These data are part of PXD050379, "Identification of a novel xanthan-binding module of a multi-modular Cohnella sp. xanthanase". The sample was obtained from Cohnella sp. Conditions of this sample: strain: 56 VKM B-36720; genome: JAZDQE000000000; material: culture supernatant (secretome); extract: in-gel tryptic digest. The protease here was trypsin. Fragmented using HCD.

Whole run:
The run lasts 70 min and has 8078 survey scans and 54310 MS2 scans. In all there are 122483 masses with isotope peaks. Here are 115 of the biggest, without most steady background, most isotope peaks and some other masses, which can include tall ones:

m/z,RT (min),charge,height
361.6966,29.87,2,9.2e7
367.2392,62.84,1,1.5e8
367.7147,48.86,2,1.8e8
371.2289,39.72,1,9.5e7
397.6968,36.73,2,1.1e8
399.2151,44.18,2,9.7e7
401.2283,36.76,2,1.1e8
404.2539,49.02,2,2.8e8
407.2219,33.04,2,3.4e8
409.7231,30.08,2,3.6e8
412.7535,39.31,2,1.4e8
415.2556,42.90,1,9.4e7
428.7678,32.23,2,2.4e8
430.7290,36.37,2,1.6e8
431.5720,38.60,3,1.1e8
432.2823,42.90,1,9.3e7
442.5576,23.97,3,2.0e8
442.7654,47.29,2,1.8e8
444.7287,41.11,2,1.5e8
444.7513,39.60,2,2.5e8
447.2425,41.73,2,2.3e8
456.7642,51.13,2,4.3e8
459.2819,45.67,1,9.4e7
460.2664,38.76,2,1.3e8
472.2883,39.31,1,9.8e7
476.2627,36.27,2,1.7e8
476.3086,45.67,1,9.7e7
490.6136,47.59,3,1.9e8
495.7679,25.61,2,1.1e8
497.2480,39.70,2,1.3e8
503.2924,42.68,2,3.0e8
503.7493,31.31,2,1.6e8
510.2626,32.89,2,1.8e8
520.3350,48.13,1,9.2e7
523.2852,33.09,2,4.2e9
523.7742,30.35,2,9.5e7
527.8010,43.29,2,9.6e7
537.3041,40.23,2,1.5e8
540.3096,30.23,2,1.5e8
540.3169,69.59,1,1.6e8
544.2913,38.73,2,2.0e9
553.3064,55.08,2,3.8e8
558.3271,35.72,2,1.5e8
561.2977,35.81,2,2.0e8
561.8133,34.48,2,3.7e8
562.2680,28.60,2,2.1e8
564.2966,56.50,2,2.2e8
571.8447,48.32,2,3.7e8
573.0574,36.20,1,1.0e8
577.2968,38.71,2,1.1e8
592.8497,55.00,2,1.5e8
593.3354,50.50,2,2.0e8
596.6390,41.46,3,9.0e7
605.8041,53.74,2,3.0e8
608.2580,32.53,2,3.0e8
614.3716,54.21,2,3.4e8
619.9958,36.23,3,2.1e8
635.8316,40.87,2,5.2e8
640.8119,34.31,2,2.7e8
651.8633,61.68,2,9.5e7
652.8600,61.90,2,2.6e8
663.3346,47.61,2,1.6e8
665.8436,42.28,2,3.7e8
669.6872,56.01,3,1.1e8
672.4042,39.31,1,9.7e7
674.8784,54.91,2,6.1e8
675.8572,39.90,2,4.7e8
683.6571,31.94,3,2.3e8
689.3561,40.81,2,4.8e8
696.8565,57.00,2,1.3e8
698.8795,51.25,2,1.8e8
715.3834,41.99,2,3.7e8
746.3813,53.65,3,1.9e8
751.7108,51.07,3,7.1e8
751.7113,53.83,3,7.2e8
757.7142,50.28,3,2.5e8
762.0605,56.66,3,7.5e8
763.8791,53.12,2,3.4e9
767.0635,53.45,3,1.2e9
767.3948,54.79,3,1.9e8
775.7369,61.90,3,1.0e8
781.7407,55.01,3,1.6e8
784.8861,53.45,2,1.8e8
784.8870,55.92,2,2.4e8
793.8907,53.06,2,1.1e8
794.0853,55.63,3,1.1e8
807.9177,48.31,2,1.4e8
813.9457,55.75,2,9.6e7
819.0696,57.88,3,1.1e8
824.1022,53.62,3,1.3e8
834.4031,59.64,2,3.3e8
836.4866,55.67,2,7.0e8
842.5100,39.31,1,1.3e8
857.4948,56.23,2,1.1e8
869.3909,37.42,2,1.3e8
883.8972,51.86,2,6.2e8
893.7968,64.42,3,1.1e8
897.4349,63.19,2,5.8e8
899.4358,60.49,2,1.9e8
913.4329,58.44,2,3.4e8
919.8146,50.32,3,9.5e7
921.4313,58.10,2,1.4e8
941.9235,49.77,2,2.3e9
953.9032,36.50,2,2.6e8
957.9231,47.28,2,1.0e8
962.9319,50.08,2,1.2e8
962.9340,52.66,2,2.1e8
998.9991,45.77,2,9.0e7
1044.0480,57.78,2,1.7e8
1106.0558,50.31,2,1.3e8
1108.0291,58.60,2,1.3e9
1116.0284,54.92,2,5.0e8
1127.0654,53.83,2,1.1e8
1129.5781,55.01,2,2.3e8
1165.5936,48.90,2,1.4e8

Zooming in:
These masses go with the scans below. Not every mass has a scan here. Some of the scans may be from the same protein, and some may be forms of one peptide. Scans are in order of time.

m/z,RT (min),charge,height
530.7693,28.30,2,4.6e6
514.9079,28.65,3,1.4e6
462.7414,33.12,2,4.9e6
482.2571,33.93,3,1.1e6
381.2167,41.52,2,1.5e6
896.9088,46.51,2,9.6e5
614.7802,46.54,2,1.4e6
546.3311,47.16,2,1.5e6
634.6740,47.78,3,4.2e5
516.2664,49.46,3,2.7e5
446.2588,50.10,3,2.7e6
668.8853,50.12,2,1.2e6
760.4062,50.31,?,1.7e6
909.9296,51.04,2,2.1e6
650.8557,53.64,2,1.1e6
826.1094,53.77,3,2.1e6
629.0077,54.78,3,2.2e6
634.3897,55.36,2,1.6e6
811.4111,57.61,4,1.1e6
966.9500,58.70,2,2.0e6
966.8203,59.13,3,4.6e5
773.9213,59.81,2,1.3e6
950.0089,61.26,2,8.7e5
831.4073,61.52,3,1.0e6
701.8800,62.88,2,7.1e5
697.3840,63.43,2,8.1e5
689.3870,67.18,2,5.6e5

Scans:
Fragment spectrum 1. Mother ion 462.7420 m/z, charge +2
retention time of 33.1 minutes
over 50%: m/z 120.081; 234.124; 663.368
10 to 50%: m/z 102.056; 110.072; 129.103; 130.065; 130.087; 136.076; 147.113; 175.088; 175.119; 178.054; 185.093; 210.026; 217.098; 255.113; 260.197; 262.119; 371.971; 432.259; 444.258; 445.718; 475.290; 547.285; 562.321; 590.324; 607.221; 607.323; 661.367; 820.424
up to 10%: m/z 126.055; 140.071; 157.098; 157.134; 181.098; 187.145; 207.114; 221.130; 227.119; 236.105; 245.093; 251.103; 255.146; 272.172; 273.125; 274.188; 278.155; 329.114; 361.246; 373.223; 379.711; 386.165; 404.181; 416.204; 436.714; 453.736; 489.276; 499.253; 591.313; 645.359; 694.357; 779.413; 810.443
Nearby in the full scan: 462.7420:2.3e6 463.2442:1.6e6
Ion assignments:
147.11,y1
260.20,y2
361.25,y3
475.29,y4
562.32,y5
663.37,y6
810.44,y7
262.12,b2
129.10,y1-H2O
130.09,y1-NH3
645.36,y6-H2O
245.09,b2-NH3
234.12,a2
453.74,parent-H2O++
404.18,TSNT internal
120.08,immonium F
Best match: NFTSNTLK, 90%
From: SPFH domain-containing protein (KB449_07870, A0ABT6TFZ3, Cohnella hashimotonis)

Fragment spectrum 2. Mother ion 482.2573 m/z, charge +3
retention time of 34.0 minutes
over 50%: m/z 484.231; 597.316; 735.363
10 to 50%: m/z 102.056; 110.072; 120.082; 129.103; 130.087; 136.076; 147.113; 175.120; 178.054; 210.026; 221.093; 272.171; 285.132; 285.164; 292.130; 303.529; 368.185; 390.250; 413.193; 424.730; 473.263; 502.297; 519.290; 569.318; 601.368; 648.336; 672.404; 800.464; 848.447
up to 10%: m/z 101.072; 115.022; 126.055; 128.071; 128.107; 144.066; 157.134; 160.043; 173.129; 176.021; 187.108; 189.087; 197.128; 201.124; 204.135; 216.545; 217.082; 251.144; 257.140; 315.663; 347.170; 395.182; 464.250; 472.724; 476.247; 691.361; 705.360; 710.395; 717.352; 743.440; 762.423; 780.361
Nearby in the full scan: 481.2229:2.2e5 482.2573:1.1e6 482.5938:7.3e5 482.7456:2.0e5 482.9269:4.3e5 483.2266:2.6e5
Ion assignments:
175.12,y1
390.25,y3
519.29,y4
648.34,y5
735.36,y6
368.19,y6++
848.45,y7
424.73,y7++
285.13,b2
413.19,b3
484.23,b4
597.32,b5
710.40,b6
251.14,y4-H2O++
315.66,y5-H2O++
717.35,y6-H2O
395.18,b3-H2O
257.14,a2
569.32,a5
476.25,parent-H2O+++
173.13,IS-CO internal
189.09,SE-CO internal
201.12,IS internal
217.08,SE internal
347.17,FQA internal
101.07,immonium Q
102.06,immonium E
110.07,immonium H
120.08,immonium F
Best match: HFQAIISEESKR, 99%
From: Tryptophan synthase beta chain (trpB, A0ABT6TQ94, Cohnella hashimotonis)

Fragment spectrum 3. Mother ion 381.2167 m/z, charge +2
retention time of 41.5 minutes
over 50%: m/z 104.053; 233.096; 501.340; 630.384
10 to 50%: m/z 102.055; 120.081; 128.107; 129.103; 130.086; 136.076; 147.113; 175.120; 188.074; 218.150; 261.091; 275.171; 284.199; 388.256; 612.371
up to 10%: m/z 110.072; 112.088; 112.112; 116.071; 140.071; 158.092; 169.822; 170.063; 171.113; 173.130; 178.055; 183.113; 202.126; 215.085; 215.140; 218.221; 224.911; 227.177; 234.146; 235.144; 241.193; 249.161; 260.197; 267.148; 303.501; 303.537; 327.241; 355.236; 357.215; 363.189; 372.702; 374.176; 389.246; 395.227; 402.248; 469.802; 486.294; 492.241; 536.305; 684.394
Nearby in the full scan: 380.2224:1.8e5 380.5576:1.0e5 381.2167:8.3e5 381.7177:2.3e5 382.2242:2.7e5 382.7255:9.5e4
Ion assignments:
147.11,y1
218.15,y2
275.17,y3
388.26,y4
501.34,y5
630.38,y6
261.09,b2
374.18,b3
129.10,y1-H2O
130.09,y1-NH3
612.37,y6-H2O
233.10,a2
372.70,parent-NH3++
171.11,LG internal
227.18,LL internal
284.20,LLG internal
355.24,LLGA internal
102.06,immonium E
104.05,immonium M
Best match: MELLGAK, 99%
From: Tryptophan synthase beta chain (trpB, A0ABT6TQ94, Cohnella hashimotonis)

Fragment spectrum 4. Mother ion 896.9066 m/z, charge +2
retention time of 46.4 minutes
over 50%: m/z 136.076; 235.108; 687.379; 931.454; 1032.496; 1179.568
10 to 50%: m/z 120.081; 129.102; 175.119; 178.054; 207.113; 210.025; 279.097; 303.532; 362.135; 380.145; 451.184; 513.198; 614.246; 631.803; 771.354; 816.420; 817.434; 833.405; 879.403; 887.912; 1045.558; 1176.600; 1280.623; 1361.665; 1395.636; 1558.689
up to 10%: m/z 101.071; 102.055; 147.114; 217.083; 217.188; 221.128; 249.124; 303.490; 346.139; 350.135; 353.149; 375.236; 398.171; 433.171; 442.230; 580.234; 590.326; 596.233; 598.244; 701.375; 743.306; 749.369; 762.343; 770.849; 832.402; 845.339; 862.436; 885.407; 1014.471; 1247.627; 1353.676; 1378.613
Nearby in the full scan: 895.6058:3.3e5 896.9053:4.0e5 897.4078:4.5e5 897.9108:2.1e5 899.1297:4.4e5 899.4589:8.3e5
Ion assignments:
175.12,y1
375.24,y3
590.33,y5
687.38,y6
816.42,y7
931.45,y8
1032.50,y9
1179.57,y10
1280.62,y11
1395.64,y12
1558.69,y13
235.11,b2
398.17,b3
513.20,b4
614.25,b5
631.80,y11-H2O++
1378.61,y12-NH3
770.85,y13-H2O++
596.23,b5-H2O
743.31,b6-H2O
207.11,a2
217.08,DT internal
221.13,TF-CO internal
249.12,TF internal
279.10,YD internal
350.14,AYD internal
362.14,YDT-H2O internal
380.15,YDT internal
451.18,AYDT internal
101.07,immonium Q
102.06,immonium E
120.08,immonium F
136.08,immonium Y
771.35,y13-H2O++ M+1
Best match: YAYDTFTDEPSQSLR, 99%
From: SPFH domain-containing protein (KB449_07870, A0ABT6TFZ3, Cohnella hashimotonis)

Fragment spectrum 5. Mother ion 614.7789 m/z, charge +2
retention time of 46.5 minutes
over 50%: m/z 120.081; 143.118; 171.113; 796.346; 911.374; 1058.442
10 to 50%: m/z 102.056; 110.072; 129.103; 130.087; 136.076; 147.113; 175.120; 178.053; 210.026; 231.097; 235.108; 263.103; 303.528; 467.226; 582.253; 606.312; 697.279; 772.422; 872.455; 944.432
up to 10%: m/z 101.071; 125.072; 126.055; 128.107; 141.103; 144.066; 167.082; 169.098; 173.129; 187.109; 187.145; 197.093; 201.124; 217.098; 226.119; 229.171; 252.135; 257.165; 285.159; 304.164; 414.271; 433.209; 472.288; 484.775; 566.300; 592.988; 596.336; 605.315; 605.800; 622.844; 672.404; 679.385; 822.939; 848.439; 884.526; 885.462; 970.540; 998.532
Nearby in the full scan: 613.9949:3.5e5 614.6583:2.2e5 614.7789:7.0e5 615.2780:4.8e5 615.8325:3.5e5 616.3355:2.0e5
Ion assignments:
175.12,y1
304.16,y2
467.23,y3
582.25,y4
697.28,y5
796.35,y6
911.37,y7
1058.44,y8
171.11,b2
433.21,b4
143.12,a2
235.11,FD-CO internal
263.10,FD internal
102.06,immonium E
120.08,immonium F
136.08,immonium Y
Best match: AVFDVDDYER, 99%
From: SPFH domain-containing protein (KB449_07870, A0ABT6TFZ3, Cohnella hashimotonis)

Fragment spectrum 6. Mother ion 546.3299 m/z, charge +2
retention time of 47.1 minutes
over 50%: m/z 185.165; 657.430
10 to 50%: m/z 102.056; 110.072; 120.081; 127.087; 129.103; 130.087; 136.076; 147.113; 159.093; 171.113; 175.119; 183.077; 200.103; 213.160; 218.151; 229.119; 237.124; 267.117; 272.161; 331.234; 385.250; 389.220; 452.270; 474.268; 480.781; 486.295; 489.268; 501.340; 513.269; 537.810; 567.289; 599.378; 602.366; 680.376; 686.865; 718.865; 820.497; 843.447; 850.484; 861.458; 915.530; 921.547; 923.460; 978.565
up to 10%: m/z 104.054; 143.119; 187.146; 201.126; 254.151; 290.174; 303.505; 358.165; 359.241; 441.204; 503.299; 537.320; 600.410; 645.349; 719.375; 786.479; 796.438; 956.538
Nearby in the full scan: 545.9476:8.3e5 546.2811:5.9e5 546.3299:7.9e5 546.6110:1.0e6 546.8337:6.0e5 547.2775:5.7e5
Ion assignments:
147.11,y1
218.15,y2
331.23,y3
501.34,y5
600.41,y6
657.43,y7
820.50,y8
921.55,y9
978.57,y10
171.11,b2
272.16,b3
129.10,y1-H2O
130.09,y1-NH3
201.13,y2-NH3
452.27,y9-H2O++
480.78,y10-H2O++
254.15,b3-H2O
143.12,a2
537.32,parent-H2O++
537.81,parent-NH3++
136.08,immonium Y
Best match: IGTYGVAVLAK, 99%
From: Methylthioribose-1-phosphate isomerase (mtnA, A0ABT6TD75, Cohnella hashimotonis)

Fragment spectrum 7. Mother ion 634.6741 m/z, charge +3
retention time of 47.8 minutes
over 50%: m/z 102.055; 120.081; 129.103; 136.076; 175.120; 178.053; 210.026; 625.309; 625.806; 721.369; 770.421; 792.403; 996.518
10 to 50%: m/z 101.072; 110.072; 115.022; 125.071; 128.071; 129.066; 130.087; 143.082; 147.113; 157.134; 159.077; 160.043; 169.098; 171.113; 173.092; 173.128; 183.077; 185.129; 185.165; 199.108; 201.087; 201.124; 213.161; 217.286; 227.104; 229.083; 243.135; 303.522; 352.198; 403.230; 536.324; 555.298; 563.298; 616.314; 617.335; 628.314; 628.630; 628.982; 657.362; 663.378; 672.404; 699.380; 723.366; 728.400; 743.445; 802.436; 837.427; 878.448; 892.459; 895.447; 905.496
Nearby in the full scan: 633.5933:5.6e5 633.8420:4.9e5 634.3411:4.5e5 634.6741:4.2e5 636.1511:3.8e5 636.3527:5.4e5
Ion assignments:
175.12,y1
563.30,y4
721.37,y6
792.40,y7
905.50,y8
352.20,b3
536.32,b5
699.38,b6
770.42,b7
996.52,b9
555.30,b10++
101.07,immonium Q
102.06,immonium E
110.07,immonium H
136.08,immonium Y
Best match: LTHLAYAPEIASAM[Oxidation]LQR as its M+1 isotope, 99%
From: SPFH domain-containing protein (KB449_07870, A0ABT6TFZ3, Cohnella hashimotonis)

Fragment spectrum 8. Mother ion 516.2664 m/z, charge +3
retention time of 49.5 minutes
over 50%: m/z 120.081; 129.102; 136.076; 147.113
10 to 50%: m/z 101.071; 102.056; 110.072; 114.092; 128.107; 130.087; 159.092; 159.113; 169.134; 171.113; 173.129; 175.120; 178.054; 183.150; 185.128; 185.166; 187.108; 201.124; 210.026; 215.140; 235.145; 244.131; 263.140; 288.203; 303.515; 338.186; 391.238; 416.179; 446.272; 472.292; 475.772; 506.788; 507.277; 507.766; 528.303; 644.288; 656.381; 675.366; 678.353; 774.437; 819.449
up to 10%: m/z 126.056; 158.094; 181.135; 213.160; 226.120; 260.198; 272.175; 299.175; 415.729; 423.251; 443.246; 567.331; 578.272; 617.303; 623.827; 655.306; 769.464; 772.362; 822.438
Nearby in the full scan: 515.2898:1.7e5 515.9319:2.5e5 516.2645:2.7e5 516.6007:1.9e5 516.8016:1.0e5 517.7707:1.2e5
Ion assignments:
147.11,y1
260.20,y2
391.24,y3
528.30,y4
675.37,y5
338.19,y5++
774.44,y6
416.18,b4
644.29,b6
578.27,b10++
129.10,y1-H2O
130.09,y1-NH3
507.77,y8-NH3++
678.35,y11-H2O++
101.07,immonium Q
102.06,immonium E
110.07,immonium H
120.08,immonium F
Best match: GDKDVEQVFHMLK as its M+1 isotope, 99%
From: Tryptophan synthase beta chain (trpB, A0ABT6TQ94, Cohnella hashimotonis)

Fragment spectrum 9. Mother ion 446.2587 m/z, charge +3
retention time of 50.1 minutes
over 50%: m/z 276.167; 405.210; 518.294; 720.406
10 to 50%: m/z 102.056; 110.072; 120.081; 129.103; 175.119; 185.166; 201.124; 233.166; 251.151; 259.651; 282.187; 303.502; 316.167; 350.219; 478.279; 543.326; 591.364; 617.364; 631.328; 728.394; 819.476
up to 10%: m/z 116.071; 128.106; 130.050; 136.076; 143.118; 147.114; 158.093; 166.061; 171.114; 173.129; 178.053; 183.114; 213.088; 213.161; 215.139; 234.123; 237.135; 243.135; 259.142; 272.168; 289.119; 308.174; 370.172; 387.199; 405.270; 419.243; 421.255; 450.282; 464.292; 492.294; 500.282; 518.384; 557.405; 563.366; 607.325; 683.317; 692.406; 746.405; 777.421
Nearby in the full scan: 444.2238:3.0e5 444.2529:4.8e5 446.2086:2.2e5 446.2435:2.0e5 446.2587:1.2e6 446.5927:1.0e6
Ion assignments:
175.12,y1
276.17,y2
405.21,y3
518.29,y4
259.65,y4++
617.36,y5
746.41,y6
251.15,b2
350.22,b3
421.26,b4
478.28,b5
591.36,b6
720.41,b7
819.48,b8
158.09,y1-NH3
259.14,y2-NH3
387.20,y3-H2O
500.28,y4-H2O
728.39,y6-H2O
450.28,a5
563.37,a6
692.41,a7
143.12,VA-CO internal
171.11,VA internal
185.17,VL-CO internal
213.16,VL internal
215.14,IE-CO internal
237.14,HV internal
243.14,IE internal
308.17,HVA internal
102.06,immonium E
110.07,immonium H
Best match: LHVAGIEVLETR, 99%
From: SPFH domain-containing protein (KB449_07870, A0ABT6TFZ3, Cohnella hashimotonis)

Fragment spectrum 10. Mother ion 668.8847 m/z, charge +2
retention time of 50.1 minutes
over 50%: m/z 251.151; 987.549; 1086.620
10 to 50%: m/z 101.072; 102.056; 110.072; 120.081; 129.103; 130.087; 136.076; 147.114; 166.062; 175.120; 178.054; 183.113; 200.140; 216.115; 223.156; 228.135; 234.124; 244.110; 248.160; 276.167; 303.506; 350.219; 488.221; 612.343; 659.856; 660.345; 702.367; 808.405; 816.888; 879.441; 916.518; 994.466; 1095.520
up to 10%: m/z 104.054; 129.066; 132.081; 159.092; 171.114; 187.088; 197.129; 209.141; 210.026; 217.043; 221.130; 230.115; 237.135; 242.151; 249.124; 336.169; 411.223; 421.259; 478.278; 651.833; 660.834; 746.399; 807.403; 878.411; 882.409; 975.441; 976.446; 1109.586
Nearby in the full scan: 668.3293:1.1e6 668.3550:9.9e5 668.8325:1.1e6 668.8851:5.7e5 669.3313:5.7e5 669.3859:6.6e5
Same neutral mass as scan 9, in a different charge state and at about the same time. Shared peaks include that scan's b2, b3, b4, b5, y1, y2 and y6.
Ion assignments:
175.12,y1
276.17,y2
746.40,y6
916.52,y8
987.55,y9
1086.62,y10
612.34,y11++
251.15,b2
350.22,b3
421.26,b4
478.28,b5
223.16,a2
228.14,VAG internal
242.15,AGI internal
102.06,immonium E
110.07,immonium H
Best match: LHVAGIEVLETR, 99%
From: SPFH domain-containing protein (KB449_07870, A0ABT6TFZ3, Cohnella hashimotonis)

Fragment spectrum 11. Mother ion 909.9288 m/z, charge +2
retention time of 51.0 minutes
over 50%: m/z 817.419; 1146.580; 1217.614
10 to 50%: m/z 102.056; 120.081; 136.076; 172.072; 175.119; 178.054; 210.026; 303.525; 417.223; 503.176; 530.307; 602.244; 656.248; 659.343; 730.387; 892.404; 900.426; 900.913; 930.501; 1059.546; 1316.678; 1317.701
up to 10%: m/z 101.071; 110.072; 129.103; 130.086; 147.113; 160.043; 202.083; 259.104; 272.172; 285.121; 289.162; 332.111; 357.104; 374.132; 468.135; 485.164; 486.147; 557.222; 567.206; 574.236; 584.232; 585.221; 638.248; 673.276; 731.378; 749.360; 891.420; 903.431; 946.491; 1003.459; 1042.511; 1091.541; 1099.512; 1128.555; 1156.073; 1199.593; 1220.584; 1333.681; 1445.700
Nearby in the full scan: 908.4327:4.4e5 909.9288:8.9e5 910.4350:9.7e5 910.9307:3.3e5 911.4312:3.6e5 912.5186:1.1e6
Ion assignments:
175.12,y1
289.16,y2
417.22,y3
530.31,y4
659.34,y5
730.39,y6
817.42,y7
930.50,y8
1059.55,y9
1146.58,y10
1217.61,y11
1316.68,y12
172.07,b2
259.10,b3
374.13,b4
503.18,b5
602.24,b6
673.28,b7
1042.51,y9-NH3
1128.56,y10-H2O
1199.59,y11-H2O
357.10,b4-NH3
485.16,b5-H2O
486.15,b5-NH3
584.23,b6-H2O
585.22,b6-NH3
656.25,b7-NH3
202.08,NS internal
332.11,SDE internal
101.07,immonium Q
102.06,immonium E
Best match: GNSDEVASELSAELQNR, 99%
From: SPFH domain-containing protein (KB449_07870, A0ABT6TFZ3, Cohnella hashimotonis)

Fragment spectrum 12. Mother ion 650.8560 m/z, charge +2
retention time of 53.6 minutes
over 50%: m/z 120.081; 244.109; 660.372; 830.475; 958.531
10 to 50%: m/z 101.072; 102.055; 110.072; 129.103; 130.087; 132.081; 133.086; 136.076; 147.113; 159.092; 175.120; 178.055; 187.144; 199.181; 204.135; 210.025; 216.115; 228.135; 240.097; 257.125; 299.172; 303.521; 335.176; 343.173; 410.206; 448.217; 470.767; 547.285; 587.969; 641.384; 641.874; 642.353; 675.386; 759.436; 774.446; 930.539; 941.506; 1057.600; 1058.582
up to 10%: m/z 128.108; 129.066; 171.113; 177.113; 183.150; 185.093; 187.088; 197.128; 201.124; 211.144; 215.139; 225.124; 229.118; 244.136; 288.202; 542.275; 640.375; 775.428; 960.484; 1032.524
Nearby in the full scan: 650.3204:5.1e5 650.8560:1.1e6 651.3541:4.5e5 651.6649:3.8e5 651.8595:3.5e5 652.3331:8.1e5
Ion assignments:
175.12,y1
448.22,y4
547.29,y5
660.37,y6
759.44,y7
830.48,y8
958.53,y9
1057.60,y10
244.11,b2
343.17,b3
542.28,b5
941.51,y9-NH3
470.77,y9-H2O++
216.12,a2
171.11,AV internal
228.14,VQ internal
299.17,VQA internal
101.07,immonium Q
159.09,immonium W
Best match: GWVQAVIVGTDR, 99%
From: Methylthioribose-1-phosphate isomerase (mtnA, A0ABT6TD75, Cohnella hashimotonis)

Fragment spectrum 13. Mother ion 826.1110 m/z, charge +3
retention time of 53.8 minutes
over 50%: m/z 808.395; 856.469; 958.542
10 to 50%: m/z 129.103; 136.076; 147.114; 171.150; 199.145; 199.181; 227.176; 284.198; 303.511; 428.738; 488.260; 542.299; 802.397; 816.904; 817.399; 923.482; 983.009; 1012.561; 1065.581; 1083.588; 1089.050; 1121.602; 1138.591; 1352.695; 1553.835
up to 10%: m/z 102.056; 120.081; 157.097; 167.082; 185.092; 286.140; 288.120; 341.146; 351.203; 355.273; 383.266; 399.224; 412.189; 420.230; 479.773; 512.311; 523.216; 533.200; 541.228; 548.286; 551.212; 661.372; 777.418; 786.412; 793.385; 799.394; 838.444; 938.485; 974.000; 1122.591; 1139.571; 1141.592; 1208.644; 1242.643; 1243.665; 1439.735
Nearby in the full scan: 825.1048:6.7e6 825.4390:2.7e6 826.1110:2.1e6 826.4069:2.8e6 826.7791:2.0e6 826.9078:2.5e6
Ion assignments:
147.11,y1
351.20,y3
488.26,y4
227.18,b2
284.20,b3
383.27,b4
512.31,b5
129.10,y1-H2O
1121.60,y11-H2O
1122.59,y11-NH3
974.00,y19-NH3++
199.18,a2
355.27,a4
102.06,immonium E
120.08,immonium F
Best match: LIGVEPDQ[Deamidated]APTLTEGVPGVIHGFK as its M+1 isotope, 45%; else LIGVEPDQAPTLTEGVPGVIHGFK as its M+2 isotope, 40%
The extra dalton could be deamidation or an isotope peak.
From: a variant or close relative of Tryptophan synthase beta chain (trpB, A0ABT6TQ94, Cohnella hashimotonis)

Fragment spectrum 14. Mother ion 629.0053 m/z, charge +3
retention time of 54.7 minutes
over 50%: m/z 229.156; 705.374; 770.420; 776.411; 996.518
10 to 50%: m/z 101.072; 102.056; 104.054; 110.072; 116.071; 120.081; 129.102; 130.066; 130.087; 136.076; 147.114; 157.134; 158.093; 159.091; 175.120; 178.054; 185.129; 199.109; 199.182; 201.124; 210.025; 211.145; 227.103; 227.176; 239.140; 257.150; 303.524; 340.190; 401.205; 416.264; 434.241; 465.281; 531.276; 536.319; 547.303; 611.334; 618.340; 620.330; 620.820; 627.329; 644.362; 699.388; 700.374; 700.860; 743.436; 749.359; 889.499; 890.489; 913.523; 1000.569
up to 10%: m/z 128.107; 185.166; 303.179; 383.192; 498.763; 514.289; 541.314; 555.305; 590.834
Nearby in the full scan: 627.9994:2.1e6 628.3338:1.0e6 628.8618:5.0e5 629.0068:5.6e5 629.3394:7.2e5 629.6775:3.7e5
Ion assignments:
175.12,y1
303.18,y2
416.26,y3
547.30,y4
618.34,y5
705.37,y6
776.41,y7
889.50,y8
465.28,b4
536.32,b5
699.39,b6
770.42,b7
434.24,b8++
996.52,b9
498.76,b9++
555.31,b10++
158.09,y1-NH3
157.13,LA-CO internal
185.13,LA internal
199.11,PE-CO internal
227.10,PE internal
340.19,PEI internal
401.21,EIAS internal
101.07,immonium Q
102.06,immonium E
104.05,immonium M
110.07,immonium H
136.08,immonium Y
Best match: LTHLAYAPEIASAMLQR, 99%
From: SPFH domain-containing protein (KB449_07870, A0ABT6TFZ3, Cohnella hashimotonis)

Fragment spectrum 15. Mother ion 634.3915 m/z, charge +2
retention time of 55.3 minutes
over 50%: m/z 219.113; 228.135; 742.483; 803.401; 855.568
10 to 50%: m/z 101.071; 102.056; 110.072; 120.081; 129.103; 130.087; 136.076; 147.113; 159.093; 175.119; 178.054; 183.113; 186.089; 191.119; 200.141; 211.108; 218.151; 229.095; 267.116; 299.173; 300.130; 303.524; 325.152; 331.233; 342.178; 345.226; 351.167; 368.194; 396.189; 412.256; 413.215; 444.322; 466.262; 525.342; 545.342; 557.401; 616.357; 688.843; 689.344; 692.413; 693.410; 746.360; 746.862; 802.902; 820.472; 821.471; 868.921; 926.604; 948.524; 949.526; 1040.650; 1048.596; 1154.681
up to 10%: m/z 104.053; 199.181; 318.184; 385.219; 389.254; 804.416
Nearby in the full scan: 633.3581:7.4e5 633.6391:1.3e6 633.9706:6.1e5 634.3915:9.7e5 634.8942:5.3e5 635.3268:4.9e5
Ion assignments:
147.11,y1
218.15,y2
331.23,y3
444.32,y4
557.40,y5
742.48,y7
855.57,y8
926.60,y9
1040.65,y10
228.14,b2
342.18,b3
413.22,b4
129.10,y1-H2O
130.09,y1-NH3
211.11,b2-NH3
325.15,b3-NH3
396.19,b4-NH3
200.14,a2
385.22,a4
299.17,NAI internal
300.13,NNA internal
412.26,IGQI internal
101.07,immonium Q
Best match: INNAIGQILLAK, 99%
From: Tryptophan synthase beta chain (trpB, A0ABT6TQ94, Cohnella hashimotonis)

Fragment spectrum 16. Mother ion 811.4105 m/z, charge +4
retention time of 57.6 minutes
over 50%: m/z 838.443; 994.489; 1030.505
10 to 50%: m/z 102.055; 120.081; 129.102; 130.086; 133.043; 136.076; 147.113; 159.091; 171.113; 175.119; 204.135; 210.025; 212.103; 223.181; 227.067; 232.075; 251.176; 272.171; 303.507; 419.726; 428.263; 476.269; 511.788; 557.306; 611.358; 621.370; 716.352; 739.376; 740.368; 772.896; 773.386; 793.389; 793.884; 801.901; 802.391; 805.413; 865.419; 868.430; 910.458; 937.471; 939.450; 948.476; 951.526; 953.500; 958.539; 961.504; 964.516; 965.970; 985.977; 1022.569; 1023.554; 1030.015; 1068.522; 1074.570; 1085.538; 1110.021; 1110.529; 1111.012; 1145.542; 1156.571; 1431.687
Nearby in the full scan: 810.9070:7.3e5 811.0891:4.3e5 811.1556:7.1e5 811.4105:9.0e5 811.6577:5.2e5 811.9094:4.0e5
Ion assignments:
175.12,y1
428.26,y4
557.31,y5
948.48,y8
1085.54,y9
1156.57,y10
1431.69,y13
716.35,y13++
772.90,y14++
937.47,y18++
965.97,y19++
994.49,y20++
1030.02,y21++
1110.02,y22++
1145.54,y23++
739.38,b7
838.44,b8
419.73,b8++
951.53,b9
476.27,b9++
1022.57,b10
511.79,b10++
1068.52,y9-NH3
985.98,y20-NH3++
102.06,a1
171.11,AV internal
232.08,AC[Carbamidomethyl] internal
120.08,immonium F
133.04,immonium C(cam)
136.08,immonium Y
1110.53,y22++ M+1
Best match: EGRLPDAVIAC[Carbamidomethyl]AGGGSNAIGAFAHYIDEPGVR as its M+2 isotope, 99%
From: Tryptophan synthase beta chain (trpB, A0ABT6TQ94, Cohnella hashimotonis)

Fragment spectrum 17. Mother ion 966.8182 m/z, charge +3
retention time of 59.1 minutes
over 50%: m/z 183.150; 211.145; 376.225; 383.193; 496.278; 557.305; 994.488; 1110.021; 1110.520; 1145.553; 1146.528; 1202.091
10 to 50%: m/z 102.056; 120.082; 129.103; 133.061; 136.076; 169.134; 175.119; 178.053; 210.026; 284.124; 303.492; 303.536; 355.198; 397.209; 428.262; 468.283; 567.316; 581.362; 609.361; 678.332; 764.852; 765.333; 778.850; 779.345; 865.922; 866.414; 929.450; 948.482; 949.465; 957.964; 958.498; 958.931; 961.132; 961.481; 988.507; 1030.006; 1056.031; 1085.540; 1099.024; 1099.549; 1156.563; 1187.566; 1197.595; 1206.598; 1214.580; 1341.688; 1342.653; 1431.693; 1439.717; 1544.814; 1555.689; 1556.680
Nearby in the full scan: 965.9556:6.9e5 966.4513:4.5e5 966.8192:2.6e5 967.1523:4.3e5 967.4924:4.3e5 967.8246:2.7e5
Ion assignments:
175.12,y1
428.26,y4
557.31,y5
948.48,y8
1085.54,y9
1431.69,y13
994.49,y20++
1030.01,y21++
1110.02,y22++
1202.09,y24++
211.15,b2
397.21,b4
496.28,b5
609.36,b6
183.15,a2
468.28,a5
961.13,parent-NH3+++
284.12,PDA internal
383.19,PDAV internal
567.32,PDAVIA internal
102.06,immonium E
120.08,immonium F
136.08,immonium Y
1110.52,y22++ M+1
Best match: LPDAVIAC[Carbamidomethyl]AGGGSNAIGAFAHYIDEPGVR, 99%
From: Tryptophan synthase beta chain (trpB, A0ABT6TQ94, Cohnella hashimotonis)

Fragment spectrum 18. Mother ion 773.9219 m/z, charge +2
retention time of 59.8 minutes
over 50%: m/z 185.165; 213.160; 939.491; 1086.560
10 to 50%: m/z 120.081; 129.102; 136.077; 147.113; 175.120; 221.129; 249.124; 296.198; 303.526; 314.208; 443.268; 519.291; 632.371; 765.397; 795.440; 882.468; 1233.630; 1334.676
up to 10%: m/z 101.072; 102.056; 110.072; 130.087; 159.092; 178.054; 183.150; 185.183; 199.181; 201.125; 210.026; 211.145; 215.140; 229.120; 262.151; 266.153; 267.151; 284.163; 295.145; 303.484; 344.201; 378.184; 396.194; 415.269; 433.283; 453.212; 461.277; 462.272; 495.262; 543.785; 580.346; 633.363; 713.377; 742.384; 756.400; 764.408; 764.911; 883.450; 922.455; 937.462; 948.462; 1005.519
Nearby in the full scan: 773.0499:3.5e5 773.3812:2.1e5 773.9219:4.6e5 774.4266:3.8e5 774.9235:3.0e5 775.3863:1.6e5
Ion assignments:
175.12,y1
262.15,y2
462.27,y4
519.29,y5
632.37,y6
795.44,y7
882.47,y8
939.49,y9
1086.56,y10
543.79,y10++
1233.63,y11
1334.68,y12
213.16,b2
314.21,b3
461.28,b4
296.20,b3-H2O
443.27,b4-H2O
185.17,a2
433.28,a4
764.91,parent-H2O++
201.13,TV internal
215.14,IT internal
221.13,TF-CO internal
249.12,TF internal
267.15,FF-CO internal
295.15,FF internal
378.18,TFF-H2O internal
396.19,TFF internal
453.21,TFFG internal
120.08,immonium F
136.08,immonium Y
Best match: VITFFGSYIGTVSR, 99%
From: SPFH domain-containing protein (KB449_07870, A0ABT6TFZ3, Cohnella hashimotonis)

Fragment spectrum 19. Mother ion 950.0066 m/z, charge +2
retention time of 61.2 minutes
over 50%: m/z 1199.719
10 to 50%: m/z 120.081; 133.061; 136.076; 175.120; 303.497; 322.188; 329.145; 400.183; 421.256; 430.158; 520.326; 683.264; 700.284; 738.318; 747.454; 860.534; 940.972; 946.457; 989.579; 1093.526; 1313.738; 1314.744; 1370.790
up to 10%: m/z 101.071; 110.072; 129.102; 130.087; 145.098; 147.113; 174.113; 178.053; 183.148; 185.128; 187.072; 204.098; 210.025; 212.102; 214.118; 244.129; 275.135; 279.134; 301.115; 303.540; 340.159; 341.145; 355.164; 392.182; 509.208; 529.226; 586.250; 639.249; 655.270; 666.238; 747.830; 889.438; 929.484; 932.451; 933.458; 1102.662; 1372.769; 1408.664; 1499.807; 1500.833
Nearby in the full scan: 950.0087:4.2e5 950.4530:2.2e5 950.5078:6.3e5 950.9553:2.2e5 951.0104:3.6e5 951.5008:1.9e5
Ion assignments:
175.12,y1
322.19,y2
421.26,y3
520.33,y4
747.45,y7
860.53,y8
989.58,y9
1102.66,y10
1199.72,y11
1313.74,y12
1370.79,y13
1499.81,y14
214.12,b2
329.15,b3
400.18,b4
529.23,b5
586.25,b6
700.28,b7
683.26,b7-NH3
187.07,DA internal
212.10,NP internal
301.12,NDA internal
430.16,NDAE internal
120.08,immonium F
1314.74,y12 M+1
Best match: VNDAEGNPIEIGAVVVFR, 99%
From: SPFH domain-containing protein (KB449_07870, A0ABT6TFZ3, Cohnella hashimotonis)

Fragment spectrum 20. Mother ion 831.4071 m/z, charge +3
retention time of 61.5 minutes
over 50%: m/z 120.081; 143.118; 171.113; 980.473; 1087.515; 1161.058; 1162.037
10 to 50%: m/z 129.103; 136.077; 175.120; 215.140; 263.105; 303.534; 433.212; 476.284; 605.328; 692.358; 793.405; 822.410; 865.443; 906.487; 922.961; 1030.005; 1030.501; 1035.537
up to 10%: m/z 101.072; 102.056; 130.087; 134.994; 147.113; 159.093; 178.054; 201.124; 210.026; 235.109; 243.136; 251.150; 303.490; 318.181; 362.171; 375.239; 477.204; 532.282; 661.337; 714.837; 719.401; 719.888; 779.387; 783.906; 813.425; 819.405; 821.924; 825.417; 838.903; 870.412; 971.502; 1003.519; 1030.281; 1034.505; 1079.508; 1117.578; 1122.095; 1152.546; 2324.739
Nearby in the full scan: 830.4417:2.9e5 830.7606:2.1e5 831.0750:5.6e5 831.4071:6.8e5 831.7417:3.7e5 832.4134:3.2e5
Ion assignments:
175.12,y1
375.24,y3
476.28,y4
605.33,y5
692.36,y6
793.41,y7
906.49,y8
1035.54,y9
719.40,y12++
783.91,y13++
865.44,y14++
922.96,y15++
980.47,y16++
1030.01,y17++
1087.52,y18++
1161.06,y19++
171.11,b2
318.18,b3
433.21,b4
532.28,b5
1117.58,y10-NH3
1152.55,y19-NH3++
143.12,a2
201.12,SI internal
215.14,LT internal
235.11,FD-CO internal
243.14,EL internal
263.11,FD internal
362.17,VFD internal
102.06,immonium E
120.08,immonium F
136.08,immonium Y
1030.50,y17++ M+1
Best match: AVFDVDDYERFVELTSETSIR as its M+1 isotope, 99%
From: SPFH domain-containing protein (KB449_07870, A0ABT6TFZ3, Cohnella hashimotonis)

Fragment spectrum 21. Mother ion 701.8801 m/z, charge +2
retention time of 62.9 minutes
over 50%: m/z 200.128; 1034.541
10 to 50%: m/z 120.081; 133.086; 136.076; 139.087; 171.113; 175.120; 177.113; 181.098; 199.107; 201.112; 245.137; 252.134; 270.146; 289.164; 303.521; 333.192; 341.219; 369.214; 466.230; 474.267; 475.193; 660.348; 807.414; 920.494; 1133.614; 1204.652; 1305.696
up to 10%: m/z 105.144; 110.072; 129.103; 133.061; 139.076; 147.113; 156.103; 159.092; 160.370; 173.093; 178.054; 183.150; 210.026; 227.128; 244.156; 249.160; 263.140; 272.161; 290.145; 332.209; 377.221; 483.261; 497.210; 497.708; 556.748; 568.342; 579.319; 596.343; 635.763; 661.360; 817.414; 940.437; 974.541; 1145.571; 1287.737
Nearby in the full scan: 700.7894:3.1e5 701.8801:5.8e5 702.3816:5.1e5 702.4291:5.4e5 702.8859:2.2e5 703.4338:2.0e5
Ion assignments:
175.12,y1
290.15,y2
474.27,y4
660.35,y5
807.41,y6
920.49,y7
1034.54,y8
1133.61,y9
1204.65,y10
1305.70,y11
199.11,b2
270.15,b3
369.21,b4
483.26,b5
596.34,b6
181.10,b2-H2O
252.13,b3-H2O
466.23,b5-NH3
579.32,b6-NH3
171.11,a2
341.22,a4
568.34,a6
173.09,TA internal
272.16,TAV internal
120.08,immonium F
159.09,immonium W
Best match: PTAVNLFWALDR, 99%
From: Methylthioribose-1-phosphate isomerase (mtnA, A0ABT6TD75, Cohnella hashimotonis)

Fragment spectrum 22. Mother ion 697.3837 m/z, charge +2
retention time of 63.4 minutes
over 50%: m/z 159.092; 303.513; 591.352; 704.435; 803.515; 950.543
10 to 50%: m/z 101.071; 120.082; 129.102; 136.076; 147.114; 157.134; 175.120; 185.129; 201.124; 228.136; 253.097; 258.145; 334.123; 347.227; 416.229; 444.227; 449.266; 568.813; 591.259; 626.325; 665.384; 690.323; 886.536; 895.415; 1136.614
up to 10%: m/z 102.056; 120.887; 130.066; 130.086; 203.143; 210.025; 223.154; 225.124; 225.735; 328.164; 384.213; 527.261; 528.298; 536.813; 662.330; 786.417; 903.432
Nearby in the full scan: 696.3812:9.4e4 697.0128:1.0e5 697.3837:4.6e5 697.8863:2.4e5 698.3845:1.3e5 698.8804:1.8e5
Ion assignments:
147.11,y1
347.23,y3
591.35,y5
704.44,y6
803.52,y7
950.54,y8
1136.61,y9
568.81,y9++
258.15,b3
444.23,b4
591.26,b5
690.32,b6
129.10,y1-H2O
130.09,y1-NH3
886.54,y8-CH4SO
536.81,y9-CH4SO++
527.26,b5-CH4SO
416.23,a4
662.33,a6
665.38,parent-CH4SO++
201.12,TV internal
334.12,WM[Oxidation] internal
120.08,immonium F
159.09,immonium W
Best match: SGLWM[Oxidation]VLPFTVK, 99%
From: SPFH domain-containing protein (KB449_07870, A0ABT6TFZ3, Cohnella hashimotonis)

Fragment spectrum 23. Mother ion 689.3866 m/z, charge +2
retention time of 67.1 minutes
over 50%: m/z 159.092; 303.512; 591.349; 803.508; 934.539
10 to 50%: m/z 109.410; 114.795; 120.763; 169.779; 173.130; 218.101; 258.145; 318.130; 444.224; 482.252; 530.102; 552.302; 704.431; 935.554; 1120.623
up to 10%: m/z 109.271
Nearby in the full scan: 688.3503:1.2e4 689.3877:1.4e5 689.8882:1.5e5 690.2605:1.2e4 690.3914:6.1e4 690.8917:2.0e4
Compared with scan 22, this peptide measures about 15.99 Da lighter. The peaks in common include scan 22's b3, b4, y5, y6 and y7. Moved by the same mass: that scan's y8 to 934.54, y9 to 1120.62.
Ion assignments:
591.35,y5
704.43,y6
803.51,y7
934.54,y8
1120.62,y9
258.15,b3
444.22,b4
552.30,y9-NH3++
159.09,immonium W
Best match: SGLWMVLPFTVK, 90%
From: SPFH domain-containing protein (KB449_07870, A0ABT6TFZ3, Cohnella hashimotonis)

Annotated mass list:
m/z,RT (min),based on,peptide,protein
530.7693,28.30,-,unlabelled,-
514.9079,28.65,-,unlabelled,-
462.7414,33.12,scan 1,NFTSNTLK,SPFH domain-containing protein (A0ABT6TFZ3)
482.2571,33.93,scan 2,HFQAIISEESKR,trpB
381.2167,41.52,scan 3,MELLGAK,trpB
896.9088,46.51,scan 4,YAYDTFTDEPSQSLR,SPFH domain-containing protein (A0ABT6TFZ3)
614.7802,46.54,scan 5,AVFDVDDYER,SPFH domain-containing protein (A0ABT6TFZ3)
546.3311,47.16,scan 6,IGTYGVAVLAK,mtnA
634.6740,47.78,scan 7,LTHLAYAPEIASAM[Oxidation]LQR as its M+1 isotope,SPFH domain-containing protein (A0ABT6TFZ3)
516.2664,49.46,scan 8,GDKDVEQVFHMLK as its M+1 isotope,trpB
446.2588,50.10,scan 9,LHVAGIEVLETR,SPFH domain-containing protein (A0ABT6TFZ3)
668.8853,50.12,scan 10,LHVAGIEVLETR,SPFH domain-containing protein (A0ABT6TFZ3)
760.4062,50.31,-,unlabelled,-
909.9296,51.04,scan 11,GNSDEVASELSAELQNR,SPFH domain-containing protein (A0ABT6TFZ3)
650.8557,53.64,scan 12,GWVQAVIVGTDR,mtnA
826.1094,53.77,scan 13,LIGVEPDQ[Deamidated]APTLTEGVPGVIHGFK as its M+1 isotope (uncertain),a variant or close relative of trpB
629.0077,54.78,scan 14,LTHLAYAPEIASAMLQR,SPFH domain-containing protein (A0ABT6TFZ3)
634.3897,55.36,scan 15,INNAIGQILLAK,trpB
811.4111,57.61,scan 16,EGRLPDAVIAC[Carbamidomethyl]AGGGSNAIGAFAHYIDEPGVR as its M+2 isotope,trpB
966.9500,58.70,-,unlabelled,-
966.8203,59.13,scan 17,LPDAVIAC[Carbamidomethyl]AGGGSNAIGAFAHYIDEPGVR,trpB
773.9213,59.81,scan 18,VITFFGSYIGTVSR,SPFH domain-containing protein (A0ABT6TFZ3)
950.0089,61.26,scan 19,VNDAEGNPIEIGAVVVFR,SPFH domain-containing protein (A0ABT6TFZ3)
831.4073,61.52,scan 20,AVFDVDDYERFVELTSETSIR as its M+1 isotope,SPFH domain-containing protein (A0ABT6TFZ3)
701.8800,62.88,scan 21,PTAVNLFWALDR,mtnA
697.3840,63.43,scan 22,SGLWM[Oxidation]VLPFTVK,SPFH domain-containing protein (A0ABT6TFZ3)
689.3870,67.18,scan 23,SGLWMVLPFTVK,SPFH domain-containing protein (A0ABT6TFZ3)

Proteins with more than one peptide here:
- Scans 1, 4, 5, 7, 9, 10, 11, 14, 18, 19, 20, 22 and 23: 10 peptides of SPFH domain-containing protein (KB449_07870, A0ABT6TFZ3, Cohnella hashimotonis). These scans cover residues 70-95, 104-129, 136-156 and 162-222 of its 290 residues.
- Scans 2, 3, 8, 13, 15, 16 and 17: 7 peptides of Tryptophan synthase beta chain (trpB, A0ABT6TQ94, Cohnella hashimotonis) or of its close relatives.
- Scans 6, 12 and 21: 3 peptides of Methylthioribose-1-phosphate isomerase (mtnA, A0ABT6TD75, Cohnella hashimotonis). These scans cover residues 101-112, 240-251 and 262-272 of its 359 residues.